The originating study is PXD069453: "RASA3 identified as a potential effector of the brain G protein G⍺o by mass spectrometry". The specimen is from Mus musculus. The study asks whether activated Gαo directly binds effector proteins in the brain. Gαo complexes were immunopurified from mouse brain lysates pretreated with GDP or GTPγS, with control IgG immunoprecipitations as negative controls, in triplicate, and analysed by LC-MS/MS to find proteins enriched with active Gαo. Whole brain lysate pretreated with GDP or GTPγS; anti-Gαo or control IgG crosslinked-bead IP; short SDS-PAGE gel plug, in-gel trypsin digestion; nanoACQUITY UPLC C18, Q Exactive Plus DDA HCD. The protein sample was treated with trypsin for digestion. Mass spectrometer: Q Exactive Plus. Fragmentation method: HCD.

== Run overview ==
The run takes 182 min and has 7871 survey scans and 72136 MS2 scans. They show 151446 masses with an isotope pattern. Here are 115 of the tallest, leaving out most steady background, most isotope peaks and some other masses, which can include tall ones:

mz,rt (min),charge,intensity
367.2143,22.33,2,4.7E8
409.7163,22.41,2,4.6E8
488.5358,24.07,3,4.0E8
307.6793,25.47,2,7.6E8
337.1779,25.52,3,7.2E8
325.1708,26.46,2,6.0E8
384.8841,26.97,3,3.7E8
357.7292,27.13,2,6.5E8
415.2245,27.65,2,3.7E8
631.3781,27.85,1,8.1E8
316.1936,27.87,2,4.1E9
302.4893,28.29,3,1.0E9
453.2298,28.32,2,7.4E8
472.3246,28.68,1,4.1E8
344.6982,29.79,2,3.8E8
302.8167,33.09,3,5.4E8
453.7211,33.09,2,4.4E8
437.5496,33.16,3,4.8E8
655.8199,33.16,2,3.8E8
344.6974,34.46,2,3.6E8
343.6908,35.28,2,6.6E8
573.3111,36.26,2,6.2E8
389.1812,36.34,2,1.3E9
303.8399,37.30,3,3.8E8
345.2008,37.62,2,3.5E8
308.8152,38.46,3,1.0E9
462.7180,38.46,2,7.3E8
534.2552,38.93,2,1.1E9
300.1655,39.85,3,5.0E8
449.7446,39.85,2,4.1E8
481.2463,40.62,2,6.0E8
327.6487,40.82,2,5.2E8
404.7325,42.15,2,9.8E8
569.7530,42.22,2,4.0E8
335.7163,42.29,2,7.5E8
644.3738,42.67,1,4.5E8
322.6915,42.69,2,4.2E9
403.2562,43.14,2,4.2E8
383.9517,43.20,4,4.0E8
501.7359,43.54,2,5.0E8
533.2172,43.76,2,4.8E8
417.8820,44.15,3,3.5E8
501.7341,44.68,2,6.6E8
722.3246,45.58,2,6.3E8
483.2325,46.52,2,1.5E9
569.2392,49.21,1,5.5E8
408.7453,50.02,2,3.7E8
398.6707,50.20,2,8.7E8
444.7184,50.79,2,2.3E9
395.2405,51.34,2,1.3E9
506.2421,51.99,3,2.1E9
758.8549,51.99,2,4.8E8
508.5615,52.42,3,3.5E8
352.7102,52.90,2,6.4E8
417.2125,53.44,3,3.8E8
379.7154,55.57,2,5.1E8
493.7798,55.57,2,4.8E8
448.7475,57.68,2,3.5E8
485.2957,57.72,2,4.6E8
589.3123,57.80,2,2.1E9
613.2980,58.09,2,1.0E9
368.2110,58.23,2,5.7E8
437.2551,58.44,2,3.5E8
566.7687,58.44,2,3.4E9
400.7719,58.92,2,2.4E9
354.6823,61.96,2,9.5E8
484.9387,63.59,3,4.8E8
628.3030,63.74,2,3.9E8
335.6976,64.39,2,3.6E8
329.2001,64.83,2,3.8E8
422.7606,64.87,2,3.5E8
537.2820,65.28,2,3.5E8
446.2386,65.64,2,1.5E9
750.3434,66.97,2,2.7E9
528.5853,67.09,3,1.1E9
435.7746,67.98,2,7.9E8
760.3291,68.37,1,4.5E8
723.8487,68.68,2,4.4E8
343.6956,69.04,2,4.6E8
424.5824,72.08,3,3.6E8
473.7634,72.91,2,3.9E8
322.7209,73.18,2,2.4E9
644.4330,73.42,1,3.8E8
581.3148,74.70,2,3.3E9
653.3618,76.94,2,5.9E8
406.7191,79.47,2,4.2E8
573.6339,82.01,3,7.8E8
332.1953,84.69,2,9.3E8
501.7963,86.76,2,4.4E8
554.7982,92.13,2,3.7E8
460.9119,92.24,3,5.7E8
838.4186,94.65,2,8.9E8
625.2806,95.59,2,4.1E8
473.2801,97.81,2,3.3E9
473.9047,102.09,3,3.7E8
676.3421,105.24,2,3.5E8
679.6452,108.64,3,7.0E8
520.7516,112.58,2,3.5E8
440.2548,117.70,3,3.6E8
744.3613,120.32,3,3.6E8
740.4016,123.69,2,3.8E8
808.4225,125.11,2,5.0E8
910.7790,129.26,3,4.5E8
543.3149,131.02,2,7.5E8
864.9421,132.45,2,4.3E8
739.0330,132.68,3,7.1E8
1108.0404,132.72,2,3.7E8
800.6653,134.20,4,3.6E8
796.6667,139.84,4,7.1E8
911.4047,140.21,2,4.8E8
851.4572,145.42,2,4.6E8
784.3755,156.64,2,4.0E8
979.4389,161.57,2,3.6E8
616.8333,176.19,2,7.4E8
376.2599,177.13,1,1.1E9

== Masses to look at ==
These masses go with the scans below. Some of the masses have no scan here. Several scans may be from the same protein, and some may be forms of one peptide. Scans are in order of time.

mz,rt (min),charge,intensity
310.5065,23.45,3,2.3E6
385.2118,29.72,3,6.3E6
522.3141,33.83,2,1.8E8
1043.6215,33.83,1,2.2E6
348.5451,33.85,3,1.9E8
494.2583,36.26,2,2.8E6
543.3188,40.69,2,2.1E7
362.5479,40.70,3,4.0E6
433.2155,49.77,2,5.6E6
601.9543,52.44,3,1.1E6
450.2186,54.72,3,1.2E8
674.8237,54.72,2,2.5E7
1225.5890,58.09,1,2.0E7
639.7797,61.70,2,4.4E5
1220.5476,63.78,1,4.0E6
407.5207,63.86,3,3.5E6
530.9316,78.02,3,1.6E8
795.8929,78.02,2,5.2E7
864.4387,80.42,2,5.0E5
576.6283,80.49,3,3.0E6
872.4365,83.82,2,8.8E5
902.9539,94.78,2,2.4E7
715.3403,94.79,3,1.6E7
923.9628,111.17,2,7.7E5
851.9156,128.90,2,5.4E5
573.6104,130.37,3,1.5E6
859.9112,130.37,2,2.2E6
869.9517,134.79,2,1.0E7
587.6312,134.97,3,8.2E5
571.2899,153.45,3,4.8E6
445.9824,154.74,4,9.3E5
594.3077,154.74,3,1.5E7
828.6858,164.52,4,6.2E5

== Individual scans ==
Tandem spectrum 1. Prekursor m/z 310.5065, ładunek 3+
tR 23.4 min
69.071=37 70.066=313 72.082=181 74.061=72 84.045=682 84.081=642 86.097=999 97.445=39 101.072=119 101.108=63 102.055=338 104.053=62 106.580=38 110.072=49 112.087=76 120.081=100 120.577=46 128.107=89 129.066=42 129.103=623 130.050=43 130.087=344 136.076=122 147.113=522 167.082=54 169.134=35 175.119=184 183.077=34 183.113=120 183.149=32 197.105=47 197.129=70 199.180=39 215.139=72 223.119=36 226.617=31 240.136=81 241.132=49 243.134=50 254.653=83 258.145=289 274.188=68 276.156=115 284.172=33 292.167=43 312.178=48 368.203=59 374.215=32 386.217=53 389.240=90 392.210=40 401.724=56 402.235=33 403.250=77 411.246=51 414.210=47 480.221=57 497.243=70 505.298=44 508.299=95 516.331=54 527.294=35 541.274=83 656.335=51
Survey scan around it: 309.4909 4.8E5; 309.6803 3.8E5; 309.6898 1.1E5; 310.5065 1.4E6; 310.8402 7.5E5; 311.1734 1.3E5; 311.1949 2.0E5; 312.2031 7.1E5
Interpreted peaks: 147.113: y1 +K | 74.061: y1^2 | 276.156: y2 +E | 389.240: y3 +L | 401.724: y6^2 +RQE | 284.172: b2 +(+26.02)-TR | 541.274: b4 +QE | 129.103: y1-18 | 130.087: y1-17 | 258.145: y2-18 | 414.210: RQE internal | 527.294: RQEL internal | 84.045: immonium E-18 | 84.081: immonium K-17 | 86.097: immonium L/I | 101.072: immonium Q | 101.108: immonium K | 102.055: immonium E | 112.087: immonium R-17
Ranking:
1) (+26.02)-TRQELEK, 0.65

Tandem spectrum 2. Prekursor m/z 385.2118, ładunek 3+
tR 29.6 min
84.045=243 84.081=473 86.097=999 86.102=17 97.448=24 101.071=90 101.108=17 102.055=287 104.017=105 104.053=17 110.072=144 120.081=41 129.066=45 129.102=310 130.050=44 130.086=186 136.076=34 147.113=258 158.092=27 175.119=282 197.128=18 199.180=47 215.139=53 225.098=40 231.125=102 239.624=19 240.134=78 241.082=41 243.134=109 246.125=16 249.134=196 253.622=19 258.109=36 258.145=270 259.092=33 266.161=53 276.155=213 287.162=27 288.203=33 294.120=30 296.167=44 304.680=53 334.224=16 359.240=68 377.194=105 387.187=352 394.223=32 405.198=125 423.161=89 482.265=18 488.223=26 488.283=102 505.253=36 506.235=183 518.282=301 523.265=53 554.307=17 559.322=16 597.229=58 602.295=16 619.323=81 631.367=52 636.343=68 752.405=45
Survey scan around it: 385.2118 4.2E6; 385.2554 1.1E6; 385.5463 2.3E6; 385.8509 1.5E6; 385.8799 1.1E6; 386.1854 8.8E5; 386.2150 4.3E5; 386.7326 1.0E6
Interpreted peaks: 147.113: y1 +K | 276.155: y2 +E | 405.198: y3 +E | 518.282: y4 +L | 631.367: y5 +L | 266.161: b2 +KH | 394.223: b3 +Q | 523.265: b4 +Q(+0.98) | 636.343: b5 +L | 129.102: y1-18 | 130.086: y1-17 | 258.145: y2-18 | 387.187: y3-18 | 249.134: b2-17 | 377.194: b3-17 | 505.253: b4-18 | 506.235: b4-17 | 253.622: b4-17^2 | 619.323: b5-17 | 101.108: a1 | 215.139: Q(+0.98)L-28 internal | 241.082: EE-18 internal | 243.134: Q(+0.98)L internal | 258.109: QQ(+0.98) internal | 259.092: EE internal | 84.045: immonium E-18 | 84.081: immonium K-17 | 86.097: immonium L/I | 101.071: immonium Q | 102.055: immonium E | 110.072: immonium H
Ranking:
1) KHQQ(+0.98)LLEEK, 0.80
2) KHQ(+0.98)QLLEEK, 0.20

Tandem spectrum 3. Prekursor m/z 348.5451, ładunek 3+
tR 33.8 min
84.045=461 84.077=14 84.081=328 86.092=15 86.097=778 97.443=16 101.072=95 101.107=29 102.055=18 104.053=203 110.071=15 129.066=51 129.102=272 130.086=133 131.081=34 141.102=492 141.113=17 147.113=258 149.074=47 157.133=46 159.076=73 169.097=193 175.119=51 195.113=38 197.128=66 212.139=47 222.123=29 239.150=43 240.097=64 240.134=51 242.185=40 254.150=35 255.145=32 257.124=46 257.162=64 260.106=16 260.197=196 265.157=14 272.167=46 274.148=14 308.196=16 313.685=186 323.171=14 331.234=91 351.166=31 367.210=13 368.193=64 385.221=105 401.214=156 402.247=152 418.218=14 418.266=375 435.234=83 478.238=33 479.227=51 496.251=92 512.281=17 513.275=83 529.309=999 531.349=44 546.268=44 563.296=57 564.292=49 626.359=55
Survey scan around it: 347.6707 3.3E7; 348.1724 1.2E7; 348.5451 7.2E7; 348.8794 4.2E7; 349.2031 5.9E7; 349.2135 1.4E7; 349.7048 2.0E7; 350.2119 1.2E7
Interpreted peaks: 147.113: y1 +K | 260.197: y2 +L | 331.234: y3 +A | 418.266: y4 +S | 531.349: y5 +L | 257.162: b2 +KQ | 385.221: b3 +Q | 513.275: b4 +Q | 626.359: b5 +L | 313.685: b5^2 | 129.102: y1-18 | 130.086: y1-17 | 242.185: y2-18 | 239.150: b2-18 | 240.134: b2-17 | 367.210: b3-18 | 368.193: b3-17 | 496.251: b4-17 | 101.107: a1 | 84.045: immonium Q-17 | 84.081: immonium K-17 | 86.097: immonium L/I | 101.072: immonium Q
Ranking:
1) KQQQLSALK, 0.99

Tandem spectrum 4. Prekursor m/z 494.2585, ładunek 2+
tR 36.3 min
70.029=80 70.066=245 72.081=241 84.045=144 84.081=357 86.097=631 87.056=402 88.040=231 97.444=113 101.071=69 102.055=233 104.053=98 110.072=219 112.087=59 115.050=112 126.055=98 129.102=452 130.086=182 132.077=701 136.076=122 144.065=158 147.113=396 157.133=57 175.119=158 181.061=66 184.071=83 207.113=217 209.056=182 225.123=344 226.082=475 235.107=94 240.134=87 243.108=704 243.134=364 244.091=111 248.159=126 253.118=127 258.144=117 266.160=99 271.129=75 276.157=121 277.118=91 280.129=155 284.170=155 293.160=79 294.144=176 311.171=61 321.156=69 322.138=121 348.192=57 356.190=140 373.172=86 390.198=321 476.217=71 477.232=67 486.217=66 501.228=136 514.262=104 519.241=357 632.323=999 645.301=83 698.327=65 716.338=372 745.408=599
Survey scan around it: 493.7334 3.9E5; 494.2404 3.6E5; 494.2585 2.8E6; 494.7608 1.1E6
Interpreted peaks: 147.113: y1 +K | 276.157: y2 +E | 390.198: y3 +N | 519.241: y4 +Q(+0.98) | 632.323: y5 +L | 745.408: y6 +I | 243.108: b2 +NQ | 356.190: b3 +I | 129.102: y1-18 | 130.086: y1-17 | 258.144: y2-18 | 373.172: y3-17 | 501.228: y4-18 | 226.082: b2-17 | 87.056: a1 | 243.134: LQ(+0.98) internal | 244.091: Q(+0.98)N internal | 486.217: LQ(+0.98)NE internal | 84.045: immonium E-18 | 84.081: immonium K-17 | 86.097: immonium L/I | 101.071: immonium Q | 102.055: immonium E
Ranking:
1) NQILQ(+0.98)NEK, 0.98

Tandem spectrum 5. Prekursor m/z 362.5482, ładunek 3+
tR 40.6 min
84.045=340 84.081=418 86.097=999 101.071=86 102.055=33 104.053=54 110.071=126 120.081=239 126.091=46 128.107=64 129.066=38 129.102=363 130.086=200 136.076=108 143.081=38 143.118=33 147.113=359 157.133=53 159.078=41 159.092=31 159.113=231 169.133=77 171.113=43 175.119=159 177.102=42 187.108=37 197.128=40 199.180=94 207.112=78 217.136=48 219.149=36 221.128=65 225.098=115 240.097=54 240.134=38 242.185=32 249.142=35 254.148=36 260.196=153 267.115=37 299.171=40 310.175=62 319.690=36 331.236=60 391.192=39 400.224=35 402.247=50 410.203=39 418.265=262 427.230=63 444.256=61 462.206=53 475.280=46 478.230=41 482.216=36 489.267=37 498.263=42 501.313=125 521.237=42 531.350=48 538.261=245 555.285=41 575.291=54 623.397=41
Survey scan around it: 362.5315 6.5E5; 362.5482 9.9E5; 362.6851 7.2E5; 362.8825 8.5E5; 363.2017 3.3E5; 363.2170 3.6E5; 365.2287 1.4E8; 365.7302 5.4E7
Compared with scan 3, the neutral mass is about 42.01 Da heavier. The peaks in common include scan 3's y1, y2, y3, y4 and y5. Shifted by that mass: that scan's b2 to 299.171, b3 to 427.230, b4 to 555.285.
Interpreted peaks: 147.113: y1 +K | 260.196: y2 +L | 331.236: y3 +A | 418.265: y4 +S | 531.350: y5 +L | 171.113: b1 +(+42.01)-K | 299.171: b2 +Q | 427.230: b3 +Q | 555.285: b4 +Q | 129.102: y1-18 | 130.086: y1-17 | 242.185: y2-18 | 410.203: b3-17 | 538.261: b4-17 | 143.118: a1 | 498.263: QQQL internal | 84.045: immonium Q-17 | 84.081: immonium K-17 | 86.097: immonium L/I | 101.071: immonium Q
Ranking:
1) (+42.01)-KQQQLSALK, 0.85

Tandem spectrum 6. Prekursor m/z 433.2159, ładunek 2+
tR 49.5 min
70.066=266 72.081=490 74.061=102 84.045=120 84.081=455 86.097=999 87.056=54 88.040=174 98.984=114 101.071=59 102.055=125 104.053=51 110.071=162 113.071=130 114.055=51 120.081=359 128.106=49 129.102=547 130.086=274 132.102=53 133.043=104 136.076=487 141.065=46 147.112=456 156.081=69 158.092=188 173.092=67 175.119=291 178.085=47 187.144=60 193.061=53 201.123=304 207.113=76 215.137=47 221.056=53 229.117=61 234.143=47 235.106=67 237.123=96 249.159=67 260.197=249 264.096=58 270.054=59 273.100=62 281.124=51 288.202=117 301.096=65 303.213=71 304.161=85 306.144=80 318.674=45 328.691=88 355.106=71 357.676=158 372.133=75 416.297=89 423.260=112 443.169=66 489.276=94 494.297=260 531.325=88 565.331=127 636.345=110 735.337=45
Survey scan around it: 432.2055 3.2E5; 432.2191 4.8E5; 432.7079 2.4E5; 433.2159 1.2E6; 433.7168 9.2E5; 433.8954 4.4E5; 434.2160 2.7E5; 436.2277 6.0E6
Interpreted peaks: 147.112: y1 +K | 260.197: y2 +L | 423.260: y3 +Y | 494.297: y4 +A | 565.331: y5 +A | 141.065: b1 +(+26.02)-N | 301.096: b2 +C(+57.02) | 372.133: b3 +A | 443.169: b4 +A | 129.102: y1-18 | 130.086: y1-17 | 355.106: b3-17 | 113.071: a1 | 273.100: a2 | 306.144: AAY internal | 84.081: immonium K-17 | 86.097: immonium L/I | 87.056: immonium N | 133.043: immonium C(cam) | 136.076: immonium Y
Ranking:
1) (+26.02)-NC(+57.02)AAYLK, 0.90

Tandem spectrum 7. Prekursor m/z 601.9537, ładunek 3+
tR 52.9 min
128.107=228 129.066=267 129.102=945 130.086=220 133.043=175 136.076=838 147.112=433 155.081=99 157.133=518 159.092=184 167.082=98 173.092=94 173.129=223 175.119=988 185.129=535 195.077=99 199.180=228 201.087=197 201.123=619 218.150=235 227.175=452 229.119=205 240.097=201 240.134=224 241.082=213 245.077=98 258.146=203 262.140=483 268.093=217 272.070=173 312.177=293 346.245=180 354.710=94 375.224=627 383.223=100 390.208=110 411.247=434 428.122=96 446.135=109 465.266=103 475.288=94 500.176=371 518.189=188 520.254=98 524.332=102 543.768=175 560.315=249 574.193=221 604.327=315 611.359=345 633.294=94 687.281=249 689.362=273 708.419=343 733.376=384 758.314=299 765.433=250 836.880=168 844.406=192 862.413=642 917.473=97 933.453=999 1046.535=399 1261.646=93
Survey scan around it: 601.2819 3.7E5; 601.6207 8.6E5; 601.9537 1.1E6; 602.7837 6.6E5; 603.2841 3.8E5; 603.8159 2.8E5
Interpreted peaks: 147.112: y1 +K | 218.150: y2 +A | 346.245: y3 +K | 475.288: y4 +E | 604.327: y5 +E | 733.376: y6 +E | 862.413: y7 +E | 933.453: y8 +A | 1046.535: y9 +L | 185.129: b2 +IA | 758.314: b7 | 129.102: y1-18 | 130.086: y1-17 | 201.123: y2-17 | 844.406: y7-18 | 836.880: y15-18^2 | 157.133: a2 | 446.135: EC(+57.02)S(-18.01)S internal | 133.043: immonium C(cam)
Ranking:
1) IAEC(+57.02)S(-18.01)SQLAEEEEKAK, 0.35
2) IAE(-18.01)C(+57.02)SSQLAEEEEKAK, 0.30
3) IAEC(+57.02)SS(-18.01)QLAEEEEKAK, 0.25

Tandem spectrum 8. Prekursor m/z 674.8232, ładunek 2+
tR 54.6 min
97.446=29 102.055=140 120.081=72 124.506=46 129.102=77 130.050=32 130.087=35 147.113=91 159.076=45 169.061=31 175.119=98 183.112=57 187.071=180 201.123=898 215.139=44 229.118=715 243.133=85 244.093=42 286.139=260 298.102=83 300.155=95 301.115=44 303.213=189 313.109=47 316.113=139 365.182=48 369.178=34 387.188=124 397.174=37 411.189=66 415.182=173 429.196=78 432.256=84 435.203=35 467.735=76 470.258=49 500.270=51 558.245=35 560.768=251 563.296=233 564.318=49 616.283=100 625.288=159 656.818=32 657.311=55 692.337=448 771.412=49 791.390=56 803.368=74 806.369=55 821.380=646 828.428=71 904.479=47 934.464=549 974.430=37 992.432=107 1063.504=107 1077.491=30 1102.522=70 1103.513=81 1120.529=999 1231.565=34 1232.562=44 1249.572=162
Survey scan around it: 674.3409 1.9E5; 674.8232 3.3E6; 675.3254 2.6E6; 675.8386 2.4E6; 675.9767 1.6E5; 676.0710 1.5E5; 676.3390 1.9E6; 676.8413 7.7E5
Interpreted peaks: 147.113: y1 +K | 303.213: y2 +R | 432.256: y3 +E | 563.296: y4 +M | 692.337: y5 +E | 821.380: y6 +E | 934.464: y7 +L | 467.735: y7^2 | 1063.504: y8 +E | 1120.529: y9 +G | 560.768: y9^2 | 1249.572: y10 +E | 625.288: y10^2 | 229.118: b2 +VE | 286.139: b3 +G | 415.182: b4 +E | 657.311: b6 +LE | 129.102: y1-18 | 130.087: y1-17 | 803.368: y6-18 | 1102.522: y9-18 | 1231.565: y10-18 | 616.283: y10-18^2 | 397.174: b4-18 | 201.123: a2 | 387.188: a4 | 159.076: EG-28 internal | 169.061: EG-18 internal | 187.071: EG internal | 215.139: EL-28 internal | 243.133: EL internal | 298.102: EGE-18 internal | 300.155: GEL internal | 316.113: EGE internal | 429.196: EGEL internal | 102.055: immonium E | 1232.562: y10-18 isotope
Ranking:
1) VEGELEEMERK, 0.99

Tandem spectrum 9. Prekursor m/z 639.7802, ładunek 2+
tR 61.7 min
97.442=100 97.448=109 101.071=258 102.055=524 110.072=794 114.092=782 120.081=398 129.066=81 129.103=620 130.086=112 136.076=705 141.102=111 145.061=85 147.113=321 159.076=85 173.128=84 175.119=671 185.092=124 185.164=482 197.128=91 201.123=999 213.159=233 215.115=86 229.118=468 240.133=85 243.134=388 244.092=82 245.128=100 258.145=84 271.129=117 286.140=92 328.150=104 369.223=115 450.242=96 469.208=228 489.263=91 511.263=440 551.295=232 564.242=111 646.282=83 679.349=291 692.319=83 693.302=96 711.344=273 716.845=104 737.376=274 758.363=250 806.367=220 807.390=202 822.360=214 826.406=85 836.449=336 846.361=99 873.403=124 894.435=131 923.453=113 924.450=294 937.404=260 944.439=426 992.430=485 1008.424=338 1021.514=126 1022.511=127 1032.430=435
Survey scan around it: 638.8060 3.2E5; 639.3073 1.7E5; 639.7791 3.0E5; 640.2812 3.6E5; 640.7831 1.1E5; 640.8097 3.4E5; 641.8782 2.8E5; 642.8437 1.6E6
Interpreted peaks: 175.119: y1 +R | 822.360: y6 | 1008.424: y8 +GE | 271.129: b2 +(+42.01)-VE | 328.150: b3 +G | 758.363: y6-64 | 114.092: a1 | 243.134: a2 | 102.055: immonium E
Ranking:
1) (+42.01)-VEGELEEM(+15.99)ER, 0.25

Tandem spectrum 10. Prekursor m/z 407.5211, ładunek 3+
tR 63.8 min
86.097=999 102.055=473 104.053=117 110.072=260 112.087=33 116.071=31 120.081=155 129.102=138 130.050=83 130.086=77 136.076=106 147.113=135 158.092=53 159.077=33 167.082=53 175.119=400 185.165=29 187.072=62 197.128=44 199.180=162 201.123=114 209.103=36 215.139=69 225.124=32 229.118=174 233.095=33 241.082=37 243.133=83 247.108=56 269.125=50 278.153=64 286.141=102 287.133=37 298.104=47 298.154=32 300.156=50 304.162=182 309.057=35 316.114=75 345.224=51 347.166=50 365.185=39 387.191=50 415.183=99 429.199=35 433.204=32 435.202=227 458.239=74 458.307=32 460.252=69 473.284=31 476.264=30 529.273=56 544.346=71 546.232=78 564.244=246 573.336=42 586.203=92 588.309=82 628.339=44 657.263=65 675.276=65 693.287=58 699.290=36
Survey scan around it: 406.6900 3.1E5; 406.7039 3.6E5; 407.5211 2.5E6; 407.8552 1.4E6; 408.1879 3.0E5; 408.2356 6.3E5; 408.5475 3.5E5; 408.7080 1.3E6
Compared with scan 8, the neutral mass is about 128.09 Da lighter. Shared peaks include that scan's b2, b3 and b4. Moved by the same mass: that scan's y2 to 175.119 (y1 here), y3 to 304.162 (y2 here), y4 to 435.202 (y3 here), y5 to 564.244 (y4 here), y6 to 693.287 (y5 here).
Interpreted peaks: 175.119: y1 +R | 304.162: y2 +E | 435.202: y3 +M | 564.244: y4 +E | 693.287: y5 +E | 229.118: b2 +VE | 286.141: b3 +G | 415.183: b4 +E | 158.092: y1-17 | 287.133: y2-17 | 546.232: y4-18 | 675.276: y5-18 | 201.123: a2 | 387.191: a4 | 159.077: EG-28 internal | 187.072: EG internal | 215.139: EL-28 internal | 225.124: EL-18 internal | 243.133: EL internal | 298.104: EGE-18 internal | 300.156: GEL internal | 316.114: EGE internal | 429.199: EGEL internal | 86.097: immonium L/I | 102.055: immonium E | 104.053: immonium M | 112.087: immonium R-17
Ranking:
1) VEGELEEMER, 0.99

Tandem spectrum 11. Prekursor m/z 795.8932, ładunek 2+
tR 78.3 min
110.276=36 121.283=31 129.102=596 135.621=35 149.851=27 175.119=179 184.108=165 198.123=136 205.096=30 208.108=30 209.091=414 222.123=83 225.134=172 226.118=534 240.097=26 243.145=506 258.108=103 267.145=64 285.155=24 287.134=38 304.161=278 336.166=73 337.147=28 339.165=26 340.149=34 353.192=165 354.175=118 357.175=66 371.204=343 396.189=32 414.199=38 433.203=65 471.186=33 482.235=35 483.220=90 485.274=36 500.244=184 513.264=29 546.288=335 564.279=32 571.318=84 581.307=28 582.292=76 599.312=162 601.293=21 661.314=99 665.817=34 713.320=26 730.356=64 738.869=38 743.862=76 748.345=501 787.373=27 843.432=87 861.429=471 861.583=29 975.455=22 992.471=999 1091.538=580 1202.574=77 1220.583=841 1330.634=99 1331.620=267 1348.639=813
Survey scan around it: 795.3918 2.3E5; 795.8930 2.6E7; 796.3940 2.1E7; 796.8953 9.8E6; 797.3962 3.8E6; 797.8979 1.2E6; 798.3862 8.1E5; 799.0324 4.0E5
Interpreted peaks: 175.119: y1 +R | 304.161: y2 +E | 433.203: y3 +E | 546.288: y4 +L | 661.314: y5 +D | 748.345: y6 +S | 861.429: y7 +I | 992.471: y8 +M | 1091.538: y9 +V | 1220.583: y10 +E | 1348.639: y11 +Q | 738.869: y12^2 +K | 243.145: b2 +NK | 371.204: b3 +Q | 500.244: b4 +E | 599.312: b5 +V | 730.356: b6 +M | 843.432: b7 +I | 287.134: y2-17 | 1202.574: y10-18 | 1330.634: y11-18 | 1331.620: y11-17 | 665.817: y11-18^2 | 225.134: b2-18 | 226.118: b2-17 | 353.192: b3-18 | 354.175: b3-17 | 482.235: b4-18 | 483.220: b4-17 | 581.307: b5-18 | 582.292: b5-17 | 713.320: b6-17 | 571.318: a5 | 787.373: parent-17^2 | 240.097: QE-18 internal | 258.108: QE internal | 339.165: QEV-18 internal | 357.175: QEV internal | 485.274: KQEV internal
Ranking:
1) NKQEVMISDLEER, 0.99

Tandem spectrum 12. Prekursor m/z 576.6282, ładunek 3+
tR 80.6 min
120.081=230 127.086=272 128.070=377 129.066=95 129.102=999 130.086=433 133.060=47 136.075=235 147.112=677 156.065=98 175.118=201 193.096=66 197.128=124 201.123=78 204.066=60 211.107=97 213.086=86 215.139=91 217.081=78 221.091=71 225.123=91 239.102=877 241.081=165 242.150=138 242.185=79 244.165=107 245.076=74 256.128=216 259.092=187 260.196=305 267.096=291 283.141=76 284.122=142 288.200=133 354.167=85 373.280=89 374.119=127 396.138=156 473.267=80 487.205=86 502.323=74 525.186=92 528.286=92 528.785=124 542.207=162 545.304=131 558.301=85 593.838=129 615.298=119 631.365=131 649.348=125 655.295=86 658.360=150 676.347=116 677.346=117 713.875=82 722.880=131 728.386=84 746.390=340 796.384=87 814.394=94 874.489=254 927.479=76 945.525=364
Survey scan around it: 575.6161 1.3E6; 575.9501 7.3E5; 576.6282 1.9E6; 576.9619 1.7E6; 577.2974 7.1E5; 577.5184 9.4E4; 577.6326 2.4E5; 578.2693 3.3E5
Interpreted peaks: 147.112: y1 +K | 260.196: y2 +L | 373.280: y3 +L | 502.323: y4 +E | 631.365: y5 +E | 746.390: y6 +D | 874.489: y7 +K | 945.525: y8 +A | 473.267: y8^2 | 593.838: y10^2 +LQ | 658.360: y11^2 +E | 722.880: y12^2 +E | 284.122: b2 +(+26.02)-QE | 542.207: b4 +EE | 655.295: b5 +L | 129.102: y1-18 | 130.086: y1-17 | 242.185: y2-18 | 728.386: y6-18 | 528.286: y9-18^2 | 528.785: y9-17^2 | 649.348: y11-18^2 | 713.875: y12-18^2 | 267.096: b2-17 | 396.138: b3-17 | 525.186: b4-17 | 127.086: a1 | 256.128: a2 | 217.081: DE-28 internal | 241.081: EE-18 internal | 242.150: LQ internal | 245.076: DE internal | 259.092: EE internal | 374.119: DEE internal | 487.205: DEEL internal
Ranking:
1) (+26.02)-QEEELQAKDEELLK, 0.75

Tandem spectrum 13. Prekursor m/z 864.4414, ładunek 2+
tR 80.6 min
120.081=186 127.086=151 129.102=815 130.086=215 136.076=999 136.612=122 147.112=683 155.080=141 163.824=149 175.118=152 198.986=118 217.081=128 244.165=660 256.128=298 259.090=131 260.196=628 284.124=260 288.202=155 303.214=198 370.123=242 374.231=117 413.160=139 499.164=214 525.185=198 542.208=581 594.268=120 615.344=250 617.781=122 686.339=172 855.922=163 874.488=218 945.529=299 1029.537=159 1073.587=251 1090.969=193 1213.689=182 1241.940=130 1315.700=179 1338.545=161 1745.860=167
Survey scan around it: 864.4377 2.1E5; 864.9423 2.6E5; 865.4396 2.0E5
Interpreted peaks: 147.112: y1 +K | 260.196: y2 +L | 874.488: y7 | 945.529: y8 +A | 1073.587: y9 +Q | 1315.700: y11 +EL | 155.080: b1 +(+26.02)-Q | 284.124: b2 +E | 413.160: b3 +E | 542.208: b4 +E | 129.102: y1-18 | 130.086: y1-17 | 525.185: b4-17 | 1338.545: b11-17 | 127.086: a1 | 256.128: a2 | 855.922: parent-17^2 | 259.090: EE internal
Ranking:
1) (+26.02)-QEEELQAKDEELLK, 0.90

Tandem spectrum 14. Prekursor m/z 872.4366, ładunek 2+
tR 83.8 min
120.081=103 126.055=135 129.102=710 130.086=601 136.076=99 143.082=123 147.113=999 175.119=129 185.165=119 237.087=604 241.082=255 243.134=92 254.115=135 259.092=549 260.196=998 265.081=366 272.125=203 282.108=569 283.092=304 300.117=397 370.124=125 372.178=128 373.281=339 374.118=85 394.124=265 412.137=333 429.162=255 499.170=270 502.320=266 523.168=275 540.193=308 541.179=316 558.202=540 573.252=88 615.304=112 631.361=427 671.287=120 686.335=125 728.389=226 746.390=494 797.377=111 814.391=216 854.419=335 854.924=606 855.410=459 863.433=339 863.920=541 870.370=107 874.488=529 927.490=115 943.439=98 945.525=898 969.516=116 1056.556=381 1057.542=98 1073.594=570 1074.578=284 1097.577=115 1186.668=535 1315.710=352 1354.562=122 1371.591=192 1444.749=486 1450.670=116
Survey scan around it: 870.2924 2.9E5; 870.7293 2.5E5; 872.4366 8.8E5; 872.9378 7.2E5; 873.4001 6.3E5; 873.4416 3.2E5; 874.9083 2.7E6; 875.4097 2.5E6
Interpreted peaks: no assignments
Ranking: none found

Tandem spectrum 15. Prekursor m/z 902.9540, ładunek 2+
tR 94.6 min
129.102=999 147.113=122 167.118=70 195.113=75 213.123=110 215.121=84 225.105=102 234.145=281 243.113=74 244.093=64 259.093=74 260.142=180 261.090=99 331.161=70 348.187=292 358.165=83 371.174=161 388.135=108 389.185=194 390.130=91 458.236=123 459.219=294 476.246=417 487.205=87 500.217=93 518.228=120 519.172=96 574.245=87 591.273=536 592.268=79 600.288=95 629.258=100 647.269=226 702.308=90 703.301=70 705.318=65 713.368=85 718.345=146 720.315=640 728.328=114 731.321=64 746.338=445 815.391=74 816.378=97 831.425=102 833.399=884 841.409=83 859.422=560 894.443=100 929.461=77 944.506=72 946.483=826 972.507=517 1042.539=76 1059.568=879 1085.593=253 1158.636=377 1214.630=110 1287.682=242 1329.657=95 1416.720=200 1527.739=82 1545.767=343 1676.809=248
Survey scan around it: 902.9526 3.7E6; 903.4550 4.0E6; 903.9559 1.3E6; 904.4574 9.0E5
Interpreted peaks: 147.113: y1 +K | 234.145: y2 +S | 348.187: y3 +N | 476.246: y4 +Q | 591.273: y5 +D | 720.315: y6 +E | 833.399: y7 +L | 946.483: y8 +L | 1059.568: y9 +L | 1158.636: y10 +V | 1287.682: y11 +E | 1416.720: y12 +E | 1545.767: y13 +E | 1676.809: y14 +M | 260.142: b2 +KM | 389.185: b3 +E | 518.228: b4 +E | 647.269: b5 +E | 746.338: b6 +V | 859.422: b7 +L | 972.507: b8 +L | 1085.593: b9 +L | 1214.630: b10 +E | 1329.657: b11 +D | 129.102: y1-18 | 331.161: y3-17 | 458.236: y4-18 | 459.219: y4-17 | 574.245: y5-17 | 702.308: y6-18 | 815.391: y7-18 | 816.378: y7-17 | 929.461: y8-17 | 1042.539: y9-17 | 1527.739: y13-18 | 243.113: b2-17 | 371.174: b3-18 | 500.217: b4-18 | 629.258: b5-18 | 728.328: b6-18 | 841.409: b7-18 | 718.345: a6 | 831.425: a7 | 944.506: a8 | 894.443: parent-17^2 | 244.093: DQ internal | 259.093: EE internal | 261.090: ME internal | 388.135: EEE internal | 390.130: MEE internal | 487.205: EEEV internal | 519.172: MEEE internal
Ranking:
1) KMEEEVLLLEDQNSK, 0.99

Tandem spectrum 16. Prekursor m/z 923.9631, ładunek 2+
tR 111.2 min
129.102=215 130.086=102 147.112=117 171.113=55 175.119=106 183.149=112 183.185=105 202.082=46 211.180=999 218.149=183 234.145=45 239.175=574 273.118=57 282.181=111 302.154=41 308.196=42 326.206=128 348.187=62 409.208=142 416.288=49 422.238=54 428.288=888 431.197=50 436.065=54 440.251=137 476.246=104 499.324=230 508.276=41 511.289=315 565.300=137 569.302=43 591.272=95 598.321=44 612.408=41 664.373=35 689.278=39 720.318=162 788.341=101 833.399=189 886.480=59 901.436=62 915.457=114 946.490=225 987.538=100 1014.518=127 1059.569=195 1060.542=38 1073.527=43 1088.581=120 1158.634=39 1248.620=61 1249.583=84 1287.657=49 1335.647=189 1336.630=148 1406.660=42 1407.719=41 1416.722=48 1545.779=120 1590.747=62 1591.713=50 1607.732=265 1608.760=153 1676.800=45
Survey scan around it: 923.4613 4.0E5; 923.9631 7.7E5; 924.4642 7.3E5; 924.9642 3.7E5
Compared with scan 15, the neutral mass is about 42.02 Da heavier. Shared peaks include that scan's y7, y8, y9, y10, y11, y12, y13 and y14. Shifted by that mass: scan 15's b2 to 302.154, b3 to 431.197, b5 to 689.278, b6 to 788.341, b7 to 901.436.
Interpreted peaks: 147.112: y1 +K | 234.145: y2 +S | 348.187: y3 +N | 476.246: y4 +Q | 591.272: y5 +D | 720.318: y6 +E | 833.399: y7 +L | 946.490: y8 +L | 1059.569: y9 +L | 1158.634: y10 +V | 1287.657: y11 +E | 1416.722: y12 +E | 1545.779: y13 +E | 1676.800: y14 +M | 171.113: b1 +(+42.01)-K | 302.154: b2 +M | 431.197: b3 +E | 689.278: b5 +EE | 788.341: b6 +V | 901.436: b7 +L | 1014.518: b8 +L | 129.102: y1-18 | 130.086: y1-17 | 915.457: parent-17^2
Ranking:
1) (+42.01)-KMEEEVLLLEDQNSK, 0.75
2) K(+42.01)MEEEVLLLEDQNSK, 0.15

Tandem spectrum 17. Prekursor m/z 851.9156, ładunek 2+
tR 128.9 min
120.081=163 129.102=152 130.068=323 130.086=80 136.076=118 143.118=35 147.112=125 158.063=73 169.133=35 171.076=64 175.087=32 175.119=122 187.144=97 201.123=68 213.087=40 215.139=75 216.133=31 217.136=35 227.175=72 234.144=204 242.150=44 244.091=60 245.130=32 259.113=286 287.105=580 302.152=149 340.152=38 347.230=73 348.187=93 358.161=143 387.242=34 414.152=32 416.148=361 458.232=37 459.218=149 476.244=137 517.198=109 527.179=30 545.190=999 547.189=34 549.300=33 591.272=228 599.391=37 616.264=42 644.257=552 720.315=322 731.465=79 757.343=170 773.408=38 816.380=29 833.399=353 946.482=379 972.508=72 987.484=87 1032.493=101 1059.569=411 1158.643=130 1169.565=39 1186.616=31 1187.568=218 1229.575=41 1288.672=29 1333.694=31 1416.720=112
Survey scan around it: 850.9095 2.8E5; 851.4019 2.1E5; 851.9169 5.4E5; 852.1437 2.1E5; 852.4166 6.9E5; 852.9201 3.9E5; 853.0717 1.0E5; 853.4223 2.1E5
Compared with scan 15, this peptide measures about 102.08 Da lighter. The peaks in common include that scan's y4, y5, y6, y7, y8, y9, y10 and y12. Shifted by that mass: that scan's b2 to 158.063 (b1 here), b3 to 287.105 (b2 here), b4 to 416.148 (b3 here), b5 to 545.190 (b4 here), b6 to 644.257 (b5 here).
Interpreted peaks: 147.112: y1 +K | 234.144: y2 +S | 348.187: y3 +N | 476.244: y4 +Q | 591.272: y5 +D | 720.315: y6 +E | 833.399: y7 +L | 946.482: y8 +L | 1059.569: y9 +L | 1158.643: y10 +V | 1416.720: y12 +EE | 158.063: b1 +(+26.02)-M | 287.105: b2 +E | 416.148: b3 +E | 545.190: b4 +E | 644.257: b5 +V | 757.343: b6 +L | 129.102: y1-18 | 130.086: y1-17 | 216.133: y2-18 | 458.232: y4-18 | 459.218: y4-17 | 527.179: b4-18 | 130.068: a1 | 259.113: a2 | 517.198: a4 | 616.264: a5 | 227.175: LL internal | 244.091: DQ internal | 340.152: EEV-18 internal | 358.161: EEV internal
Ranking:
1) (+26.02)-MEEEVLLLEDQNSK, 0.90

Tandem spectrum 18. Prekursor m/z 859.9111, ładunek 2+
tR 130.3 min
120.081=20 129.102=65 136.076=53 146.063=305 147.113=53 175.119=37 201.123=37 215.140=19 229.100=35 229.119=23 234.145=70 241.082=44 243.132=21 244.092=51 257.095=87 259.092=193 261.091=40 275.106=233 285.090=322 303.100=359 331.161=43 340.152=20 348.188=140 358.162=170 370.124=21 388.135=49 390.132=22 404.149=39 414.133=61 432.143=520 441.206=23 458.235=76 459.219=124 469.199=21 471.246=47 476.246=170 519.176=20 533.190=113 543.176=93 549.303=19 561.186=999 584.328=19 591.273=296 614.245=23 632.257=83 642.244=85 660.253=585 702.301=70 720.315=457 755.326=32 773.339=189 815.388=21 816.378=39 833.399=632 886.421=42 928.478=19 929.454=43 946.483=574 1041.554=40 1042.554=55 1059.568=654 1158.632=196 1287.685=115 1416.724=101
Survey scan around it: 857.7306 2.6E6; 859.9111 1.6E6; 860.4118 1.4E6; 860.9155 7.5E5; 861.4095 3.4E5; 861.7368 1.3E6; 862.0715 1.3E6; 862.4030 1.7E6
Compared with scan 17, the neutral mass is about 15.99 Da heavier. Shared peaks include that scan's y4, y5, y6, y7, y8, y9, y10 and y12. Moved by the same mass: scan 17's b2 to 303.100, b3 to 432.143, b4 to 561.186, b5 to 660.253, b6 to 773.339.
Interpreted peaks: 147.113: y1 +K | 234.145: y2 +S | 348.188: y3 +N | 476.246: y4 +Q | 591.273: y5 +D | 720.315: y6 +E | 833.399: y7 +L | 946.483: y8 +L | 1059.568: y9 +L | 1158.632: y10 +V | 1287.685: y11 +E | 1416.724: y12 +E | 303.100: b2 +(+42.01)-ME | 432.143: b3 +E | 561.186: b4 +E | 660.253: b5 +V | 773.339: b6 +L | 886.421: b7 +L | 129.102: y1-18 | 331.161: y3-17 | 458.235: y4-18 | 459.219: y4-17 | 702.301: y6-18 | 815.388: y7-18 | 816.378: y7-17 | 928.478: y8-18 | 929.454: y8-17 | 1041.554: y9-18 | 285.090: b2-18 | 414.133: b3-18 | 543.176: b4-18 | 642.244: b5-18 | 755.326: b6-18 | 146.063: a1 | 275.106: a2 | 404.149: a3 | 533.190: a4 | 632.257: a5 | 201.123: EV-28 internal | 215.140: LE-28 internal | 229.119: EV internal | 241.082: EE-18 internal | 243.132: LE internal | 244.092: DQ internal | 259.092: EE internal | 340.152: EEV-18 internal | 358.162: EEV internal | 370.124: EEE-18 internal | 388.135: EEE internal | 471.246: EEVL internal
Ranking:
1) (+42.01)-MEEEVLLLEDQNSK, 0.75

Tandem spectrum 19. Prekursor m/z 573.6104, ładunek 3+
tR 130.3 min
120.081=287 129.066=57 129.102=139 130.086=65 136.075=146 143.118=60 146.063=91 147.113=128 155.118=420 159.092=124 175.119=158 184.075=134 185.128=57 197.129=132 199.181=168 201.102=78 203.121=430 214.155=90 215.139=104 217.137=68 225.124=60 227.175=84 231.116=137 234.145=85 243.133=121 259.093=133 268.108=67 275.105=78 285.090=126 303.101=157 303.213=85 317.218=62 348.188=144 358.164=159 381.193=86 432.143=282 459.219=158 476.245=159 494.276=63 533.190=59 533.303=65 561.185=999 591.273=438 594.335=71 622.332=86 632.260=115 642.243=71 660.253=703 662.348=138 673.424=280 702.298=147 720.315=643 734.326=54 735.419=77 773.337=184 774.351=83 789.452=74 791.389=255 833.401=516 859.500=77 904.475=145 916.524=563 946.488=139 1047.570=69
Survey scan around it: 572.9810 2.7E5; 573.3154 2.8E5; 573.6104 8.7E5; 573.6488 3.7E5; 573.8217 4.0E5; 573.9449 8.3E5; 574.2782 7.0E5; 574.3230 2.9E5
Relative to scan 17, the neutral mass is about 15.99 Da heavier. The peaks in common include scan 17's y1, y2, y3, y4, y5, y6, y7 and y8. Shifted by that mass: scan 17's b2 to 303.101, b3 to 432.143, b4 to 561.185, b5 to 660.253, b6 to 773.337.
Interpreted peaks: 147.113: y1 +K | 234.145: y2 +S | 348.188: y3 +N | 476.245: y4 +Q | 591.273: y5 +D | 720.315: y6 +E | 833.401: y7 +L | 946.488: y8 +L | 303.101: b2 +(+26.02)-M(+15.99)E | 432.143: b3 +E | 561.185: b4 +E | 660.253: b5 +V | 773.337: b6 +L | 129.102: y1-18 | 130.086: y1-17 | 459.219: y4-17 | 702.298: y6-18 | 285.090: b2-18 | 642.243: b5-18 | 146.063: a1 | 275.105: a2 | 533.190: a4 | 632.260: a5 | 199.181: LL-28 internal | 215.139: LE-28 internal | 225.124: LE-18 internal | 227.175: LL internal | 243.133: LE internal | 259.093: EE internal
Ranking:
1) (+26.02)-M(+15.99)EEEVLLLEDQNSK, 0.85

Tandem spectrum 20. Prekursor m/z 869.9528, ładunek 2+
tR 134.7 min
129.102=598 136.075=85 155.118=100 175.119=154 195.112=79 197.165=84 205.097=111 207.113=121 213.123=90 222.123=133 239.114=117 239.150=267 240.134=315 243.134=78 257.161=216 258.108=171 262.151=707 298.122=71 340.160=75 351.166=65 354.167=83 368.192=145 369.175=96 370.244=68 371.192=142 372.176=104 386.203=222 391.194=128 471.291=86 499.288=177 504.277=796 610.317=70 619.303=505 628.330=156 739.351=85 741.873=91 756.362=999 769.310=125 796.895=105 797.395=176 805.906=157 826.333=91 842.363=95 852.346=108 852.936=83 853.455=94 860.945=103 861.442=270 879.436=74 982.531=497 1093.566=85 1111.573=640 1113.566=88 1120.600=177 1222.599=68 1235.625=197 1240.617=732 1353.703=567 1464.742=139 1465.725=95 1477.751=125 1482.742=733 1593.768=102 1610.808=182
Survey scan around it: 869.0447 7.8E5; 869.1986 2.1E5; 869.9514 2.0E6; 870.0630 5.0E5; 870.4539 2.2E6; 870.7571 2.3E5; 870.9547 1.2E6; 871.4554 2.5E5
Interpreted peaks: 175.119: y1 +R | 262.151: y2 +S | 391.194: y3 +E | 504.277: y4 +L | 619.303: y5 +D | 756.362: y6 +H | 982.531: y8 +IL | 1111.573: y9 +E | 1240.617: y10 +E | 1353.703: y11 +L | 1482.742: y12 +E | 741.873: y12^2 | 1610.808: y13 +Q | 805.906: y13^2 | 257.161: b2 +KQ | 386.203: b3 +E | 499.288: b4 +L | 628.330: b5 +E | 1120.600: b9 | 1235.625: b10 +D | 1477.751: b12 +LE | 1093.566: y9-18 | 1222.599: y10-18 | 1464.742: y12-18 | 1465.725: y12-17 | 1593.768: y13-17 | 796.895: y13-18^2 | 797.395: y13-17^2 | 239.150: b2-18 | 240.134: b2-17 | 368.192: b3-18 | 369.175: b3-17 | 610.317: b5-18 | 471.291: a4 | 860.945: parent-18^2 | 861.442: parent-17^2 | 243.134: EL internal | 258.108: QE internal | 354.167: ELE-18 internal | 371.192: QEL internal | 372.176: ELE internal
Ranking:
1) KQELEEILHDLESR, 0.99

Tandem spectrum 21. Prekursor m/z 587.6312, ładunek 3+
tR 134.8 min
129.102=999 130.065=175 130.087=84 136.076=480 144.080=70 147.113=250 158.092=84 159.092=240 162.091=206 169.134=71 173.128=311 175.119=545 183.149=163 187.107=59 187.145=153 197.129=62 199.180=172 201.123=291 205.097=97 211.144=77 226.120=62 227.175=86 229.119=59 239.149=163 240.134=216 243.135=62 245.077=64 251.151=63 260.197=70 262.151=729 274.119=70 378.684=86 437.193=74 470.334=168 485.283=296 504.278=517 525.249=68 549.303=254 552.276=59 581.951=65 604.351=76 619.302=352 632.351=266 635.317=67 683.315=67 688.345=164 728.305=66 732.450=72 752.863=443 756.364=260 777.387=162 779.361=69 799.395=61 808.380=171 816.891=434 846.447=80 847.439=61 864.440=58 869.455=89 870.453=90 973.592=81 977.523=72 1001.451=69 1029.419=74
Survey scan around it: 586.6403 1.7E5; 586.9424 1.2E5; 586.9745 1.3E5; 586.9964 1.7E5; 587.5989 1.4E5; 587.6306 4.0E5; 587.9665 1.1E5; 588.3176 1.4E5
Relative to scan 20, the neutral mass is about 21.98 Da heavier. Recurring here: that scan's y1, y2, y4, y5 and y6. Shifted by that mass, divided by the ion's charge: that scan's y12^2 to 752.863, y13^2 to 816.891.
Interpreted peaks: 175.119: y1 +R | 262.151: y2 +S | 504.278: y4 +LE | 619.302: y5 +D | 756.364: y6 +H | 378.684: y6^2 | 869.455: y7 +L | 688.345: y11^2 | 752.863: y12^2 +E | 816.891: y13^2 +Q | 779.361: b6 | 158.092: y1-17 | 808.380: y13-17^2 | 239.149: b2-18 | 240.134: b2-17 | 581.951: parent-17^3 | 870.453: y7 isotope
Ranking:
1) KQELEEILHDLESR + a sodium ion in place of a proton (+21.982 Da) (site open), 0.90

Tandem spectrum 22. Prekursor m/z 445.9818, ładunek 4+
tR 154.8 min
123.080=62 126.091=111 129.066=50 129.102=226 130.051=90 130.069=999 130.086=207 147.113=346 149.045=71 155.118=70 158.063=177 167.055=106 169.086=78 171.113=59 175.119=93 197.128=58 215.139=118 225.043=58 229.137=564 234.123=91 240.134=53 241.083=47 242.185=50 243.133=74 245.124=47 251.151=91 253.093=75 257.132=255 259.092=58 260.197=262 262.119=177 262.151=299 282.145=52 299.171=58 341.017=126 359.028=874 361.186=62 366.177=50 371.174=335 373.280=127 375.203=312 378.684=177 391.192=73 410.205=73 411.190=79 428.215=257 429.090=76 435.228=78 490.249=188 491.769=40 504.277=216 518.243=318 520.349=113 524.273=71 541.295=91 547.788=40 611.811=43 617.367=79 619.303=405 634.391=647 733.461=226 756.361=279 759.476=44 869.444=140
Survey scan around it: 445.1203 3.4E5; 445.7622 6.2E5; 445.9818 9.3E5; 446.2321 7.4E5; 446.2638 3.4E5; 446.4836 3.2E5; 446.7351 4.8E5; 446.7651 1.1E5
Compared with scan 20, the neutral mass is about 42.01 Da heavier. Shared peaks include scan 20's y1, y2, y3, y4, y5 and y6. Shifted by that mass: scan 20's b2 to 299.171, b3 to 428.215, b4 to 541.295.
Interpreted peaks: 175.119: y1 +R | 262.151: y2 +S | 391.192: y3 +E | 504.277: y4 +L | 619.303: y5 +D | 756.361: y6 +H | 378.684: y6^2 | 869.444: y7 +L | 435.228: y7^2 | 491.769: y8^2 +I | 171.113: b1 +(+42.01)-K | 299.171: b2 +Q | 428.215: b3 +E | 541.295: b4 +L | 245.124: y2-17 | 611.811: y10-18^2 | 282.145: b2-17 | 410.205: b3-18 | 411.190: b3-17 | 524.273: b4-17 | 366.177: LHD internal
Ranking:
1) (+42.01)-KQELEEILHDLESR, 0.85

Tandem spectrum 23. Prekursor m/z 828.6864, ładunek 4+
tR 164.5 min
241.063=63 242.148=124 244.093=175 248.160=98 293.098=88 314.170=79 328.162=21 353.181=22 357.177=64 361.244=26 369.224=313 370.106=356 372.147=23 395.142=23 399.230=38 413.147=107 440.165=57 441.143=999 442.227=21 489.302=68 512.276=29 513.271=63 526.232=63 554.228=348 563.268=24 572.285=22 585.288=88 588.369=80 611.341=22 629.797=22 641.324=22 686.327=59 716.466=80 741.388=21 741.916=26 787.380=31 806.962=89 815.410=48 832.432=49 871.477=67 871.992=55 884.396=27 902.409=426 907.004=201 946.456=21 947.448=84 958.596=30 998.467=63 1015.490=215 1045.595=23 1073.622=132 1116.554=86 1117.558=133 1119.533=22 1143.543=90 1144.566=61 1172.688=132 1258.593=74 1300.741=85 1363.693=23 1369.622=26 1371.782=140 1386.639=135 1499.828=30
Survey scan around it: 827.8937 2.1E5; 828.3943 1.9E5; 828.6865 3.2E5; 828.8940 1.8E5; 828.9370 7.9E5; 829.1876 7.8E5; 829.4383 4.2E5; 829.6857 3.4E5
Interpreted peaks: 248.160: y2 +TK | 361.244: y3 +L | 489.302: y4 +Q | 588.369: y5 +V | 716.466: y6 +K | 958.596: y8 +EL | 1073.622: y9 +D | 1172.688: y10 +V | 1300.741: y11 +Q | 1371.782: y12 +A | 1499.828: y13 +Q | 806.962: y14^2 +L | 871.477: y15^2 +E | 907.004: y16^2 +A | 399.230: b3 +(+42.01)-KLD | 585.288: b5 +GE | 686.327: b6 +T | 787.380: b7 +T | 902.409: b8 +D | 1015.490: b9 +L | 1143.543: b10 +Q | 572.285: b10^2 | 1258.593: b11 +D | 629.797: b11^2 | 1386.639: b12 +Q | 741.916: y13-17^2 | 884.396: b8-18 | 998.467: b9-17 | 563.268: b10-18^2 | 1369.622: b12-17 | 242.148: LQ internal | 244.093: QD internal | 314.170: IAE internal | 328.162: QAQ internal | 357.177: DLQ internal | 442.227: QIAE internal
Ranking:
1) (+42.01)-KLDGETTDLQDQIAELQAQVDELKVQLTK, 0.75

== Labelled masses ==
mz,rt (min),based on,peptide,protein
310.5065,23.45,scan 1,(+26.02)-TRQELEK (uncertain),"Myh10, if the peptide is right"
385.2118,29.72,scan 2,KHQQ(+0.98)LLEEK (site uncertain),Myh10
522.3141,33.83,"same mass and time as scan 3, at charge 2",KQQQLSALK,Myh10
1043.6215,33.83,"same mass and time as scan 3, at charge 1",KQQQLSALK,Myh10
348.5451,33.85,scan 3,KQQQLSALK,Myh10
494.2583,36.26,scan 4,NQILQ(+0.98)NEK,Myh10
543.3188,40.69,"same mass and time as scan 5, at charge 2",(+42.01)-KQQQLSALK,Myh10
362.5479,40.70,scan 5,(+42.01)-KQQQLSALK,Myh10
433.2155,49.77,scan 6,(+26.02)-NC(+57.02)AAYLK,Myh10 (or a close relative)
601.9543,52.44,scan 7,IAEC(+57.02)S(-18.01)SQLAEEEEKAK (site uncertain),Myh10
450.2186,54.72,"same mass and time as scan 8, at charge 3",VEGELEEMERK,Myh10
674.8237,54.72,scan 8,VEGELEEMERK,Myh10
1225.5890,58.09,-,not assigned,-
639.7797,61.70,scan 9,(+42.01)-VEGELEEM(+15.99)ER (only a guess),"Myh10, if the peptide is right"
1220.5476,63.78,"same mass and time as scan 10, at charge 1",VEGELEEMER,Myh10
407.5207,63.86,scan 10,VEGELEEMER,Myh10
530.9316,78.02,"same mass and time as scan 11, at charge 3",NKQEVMISDLEER,Myh10
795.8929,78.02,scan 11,NKQEVMISDLEER,Myh10
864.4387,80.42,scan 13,(+26.02)-QEEELQAKDEELLK,Myh10
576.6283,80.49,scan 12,(+26.02)-QEEELQAKDEELLK (uncertain),"Myh10, if the peptide is right"
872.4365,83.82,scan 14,not assigned,-
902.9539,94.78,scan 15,KMEEEVLLLEDQNSK,Myh10
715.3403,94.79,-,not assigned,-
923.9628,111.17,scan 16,(+42.01)-KMEEEVLLLEDQNSK (site uncertain),Myh10
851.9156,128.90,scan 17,(+26.02)-MEEEVLLLEDQNSK,Myh10
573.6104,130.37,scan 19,(+26.02)-M(+15.99)EEEVLLLEDQNSK,Myh10
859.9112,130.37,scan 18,(+42.01)-MEEEVLLLEDQNSK (uncertain),"Myh10, if the peptide is right"
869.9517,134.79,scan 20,KQELEEILHDLESR,Myh10
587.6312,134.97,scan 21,"KQELEEILHDLESR and a sodium ion in place of a proton (+21.982 Da), position not fixed by the fragments",Myh10
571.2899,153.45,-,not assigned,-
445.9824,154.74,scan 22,(+42.01)-KQELEEILHDLESR,Myh10
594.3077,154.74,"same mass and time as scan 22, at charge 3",(+42.01)-KQELEEILHDLESR,Myh10
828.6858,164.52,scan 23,(+42.01)-KLDGETTDLQDQIAELQAQVDELKVQLTK (uncertain),"Myh10, if the peptide is right"

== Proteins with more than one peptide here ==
- Scans 2, 3, 4, 5, 6, 7, 8, 10, 11, 13, 15, 16, 17, 19, 20, 21 and 22: 12 peptides of Myosin-10 (Myh10, Q61879). These scans cover residues 809-817, 822-828, 850-863, 871-889, 917-930, 938-945, 982-996, 1008-1023 and 1030-1042 of its 1976 residues. 1 of the peptides could also come from a close relative. Scans 1, 9, 12, 18 and 23 may belong here too.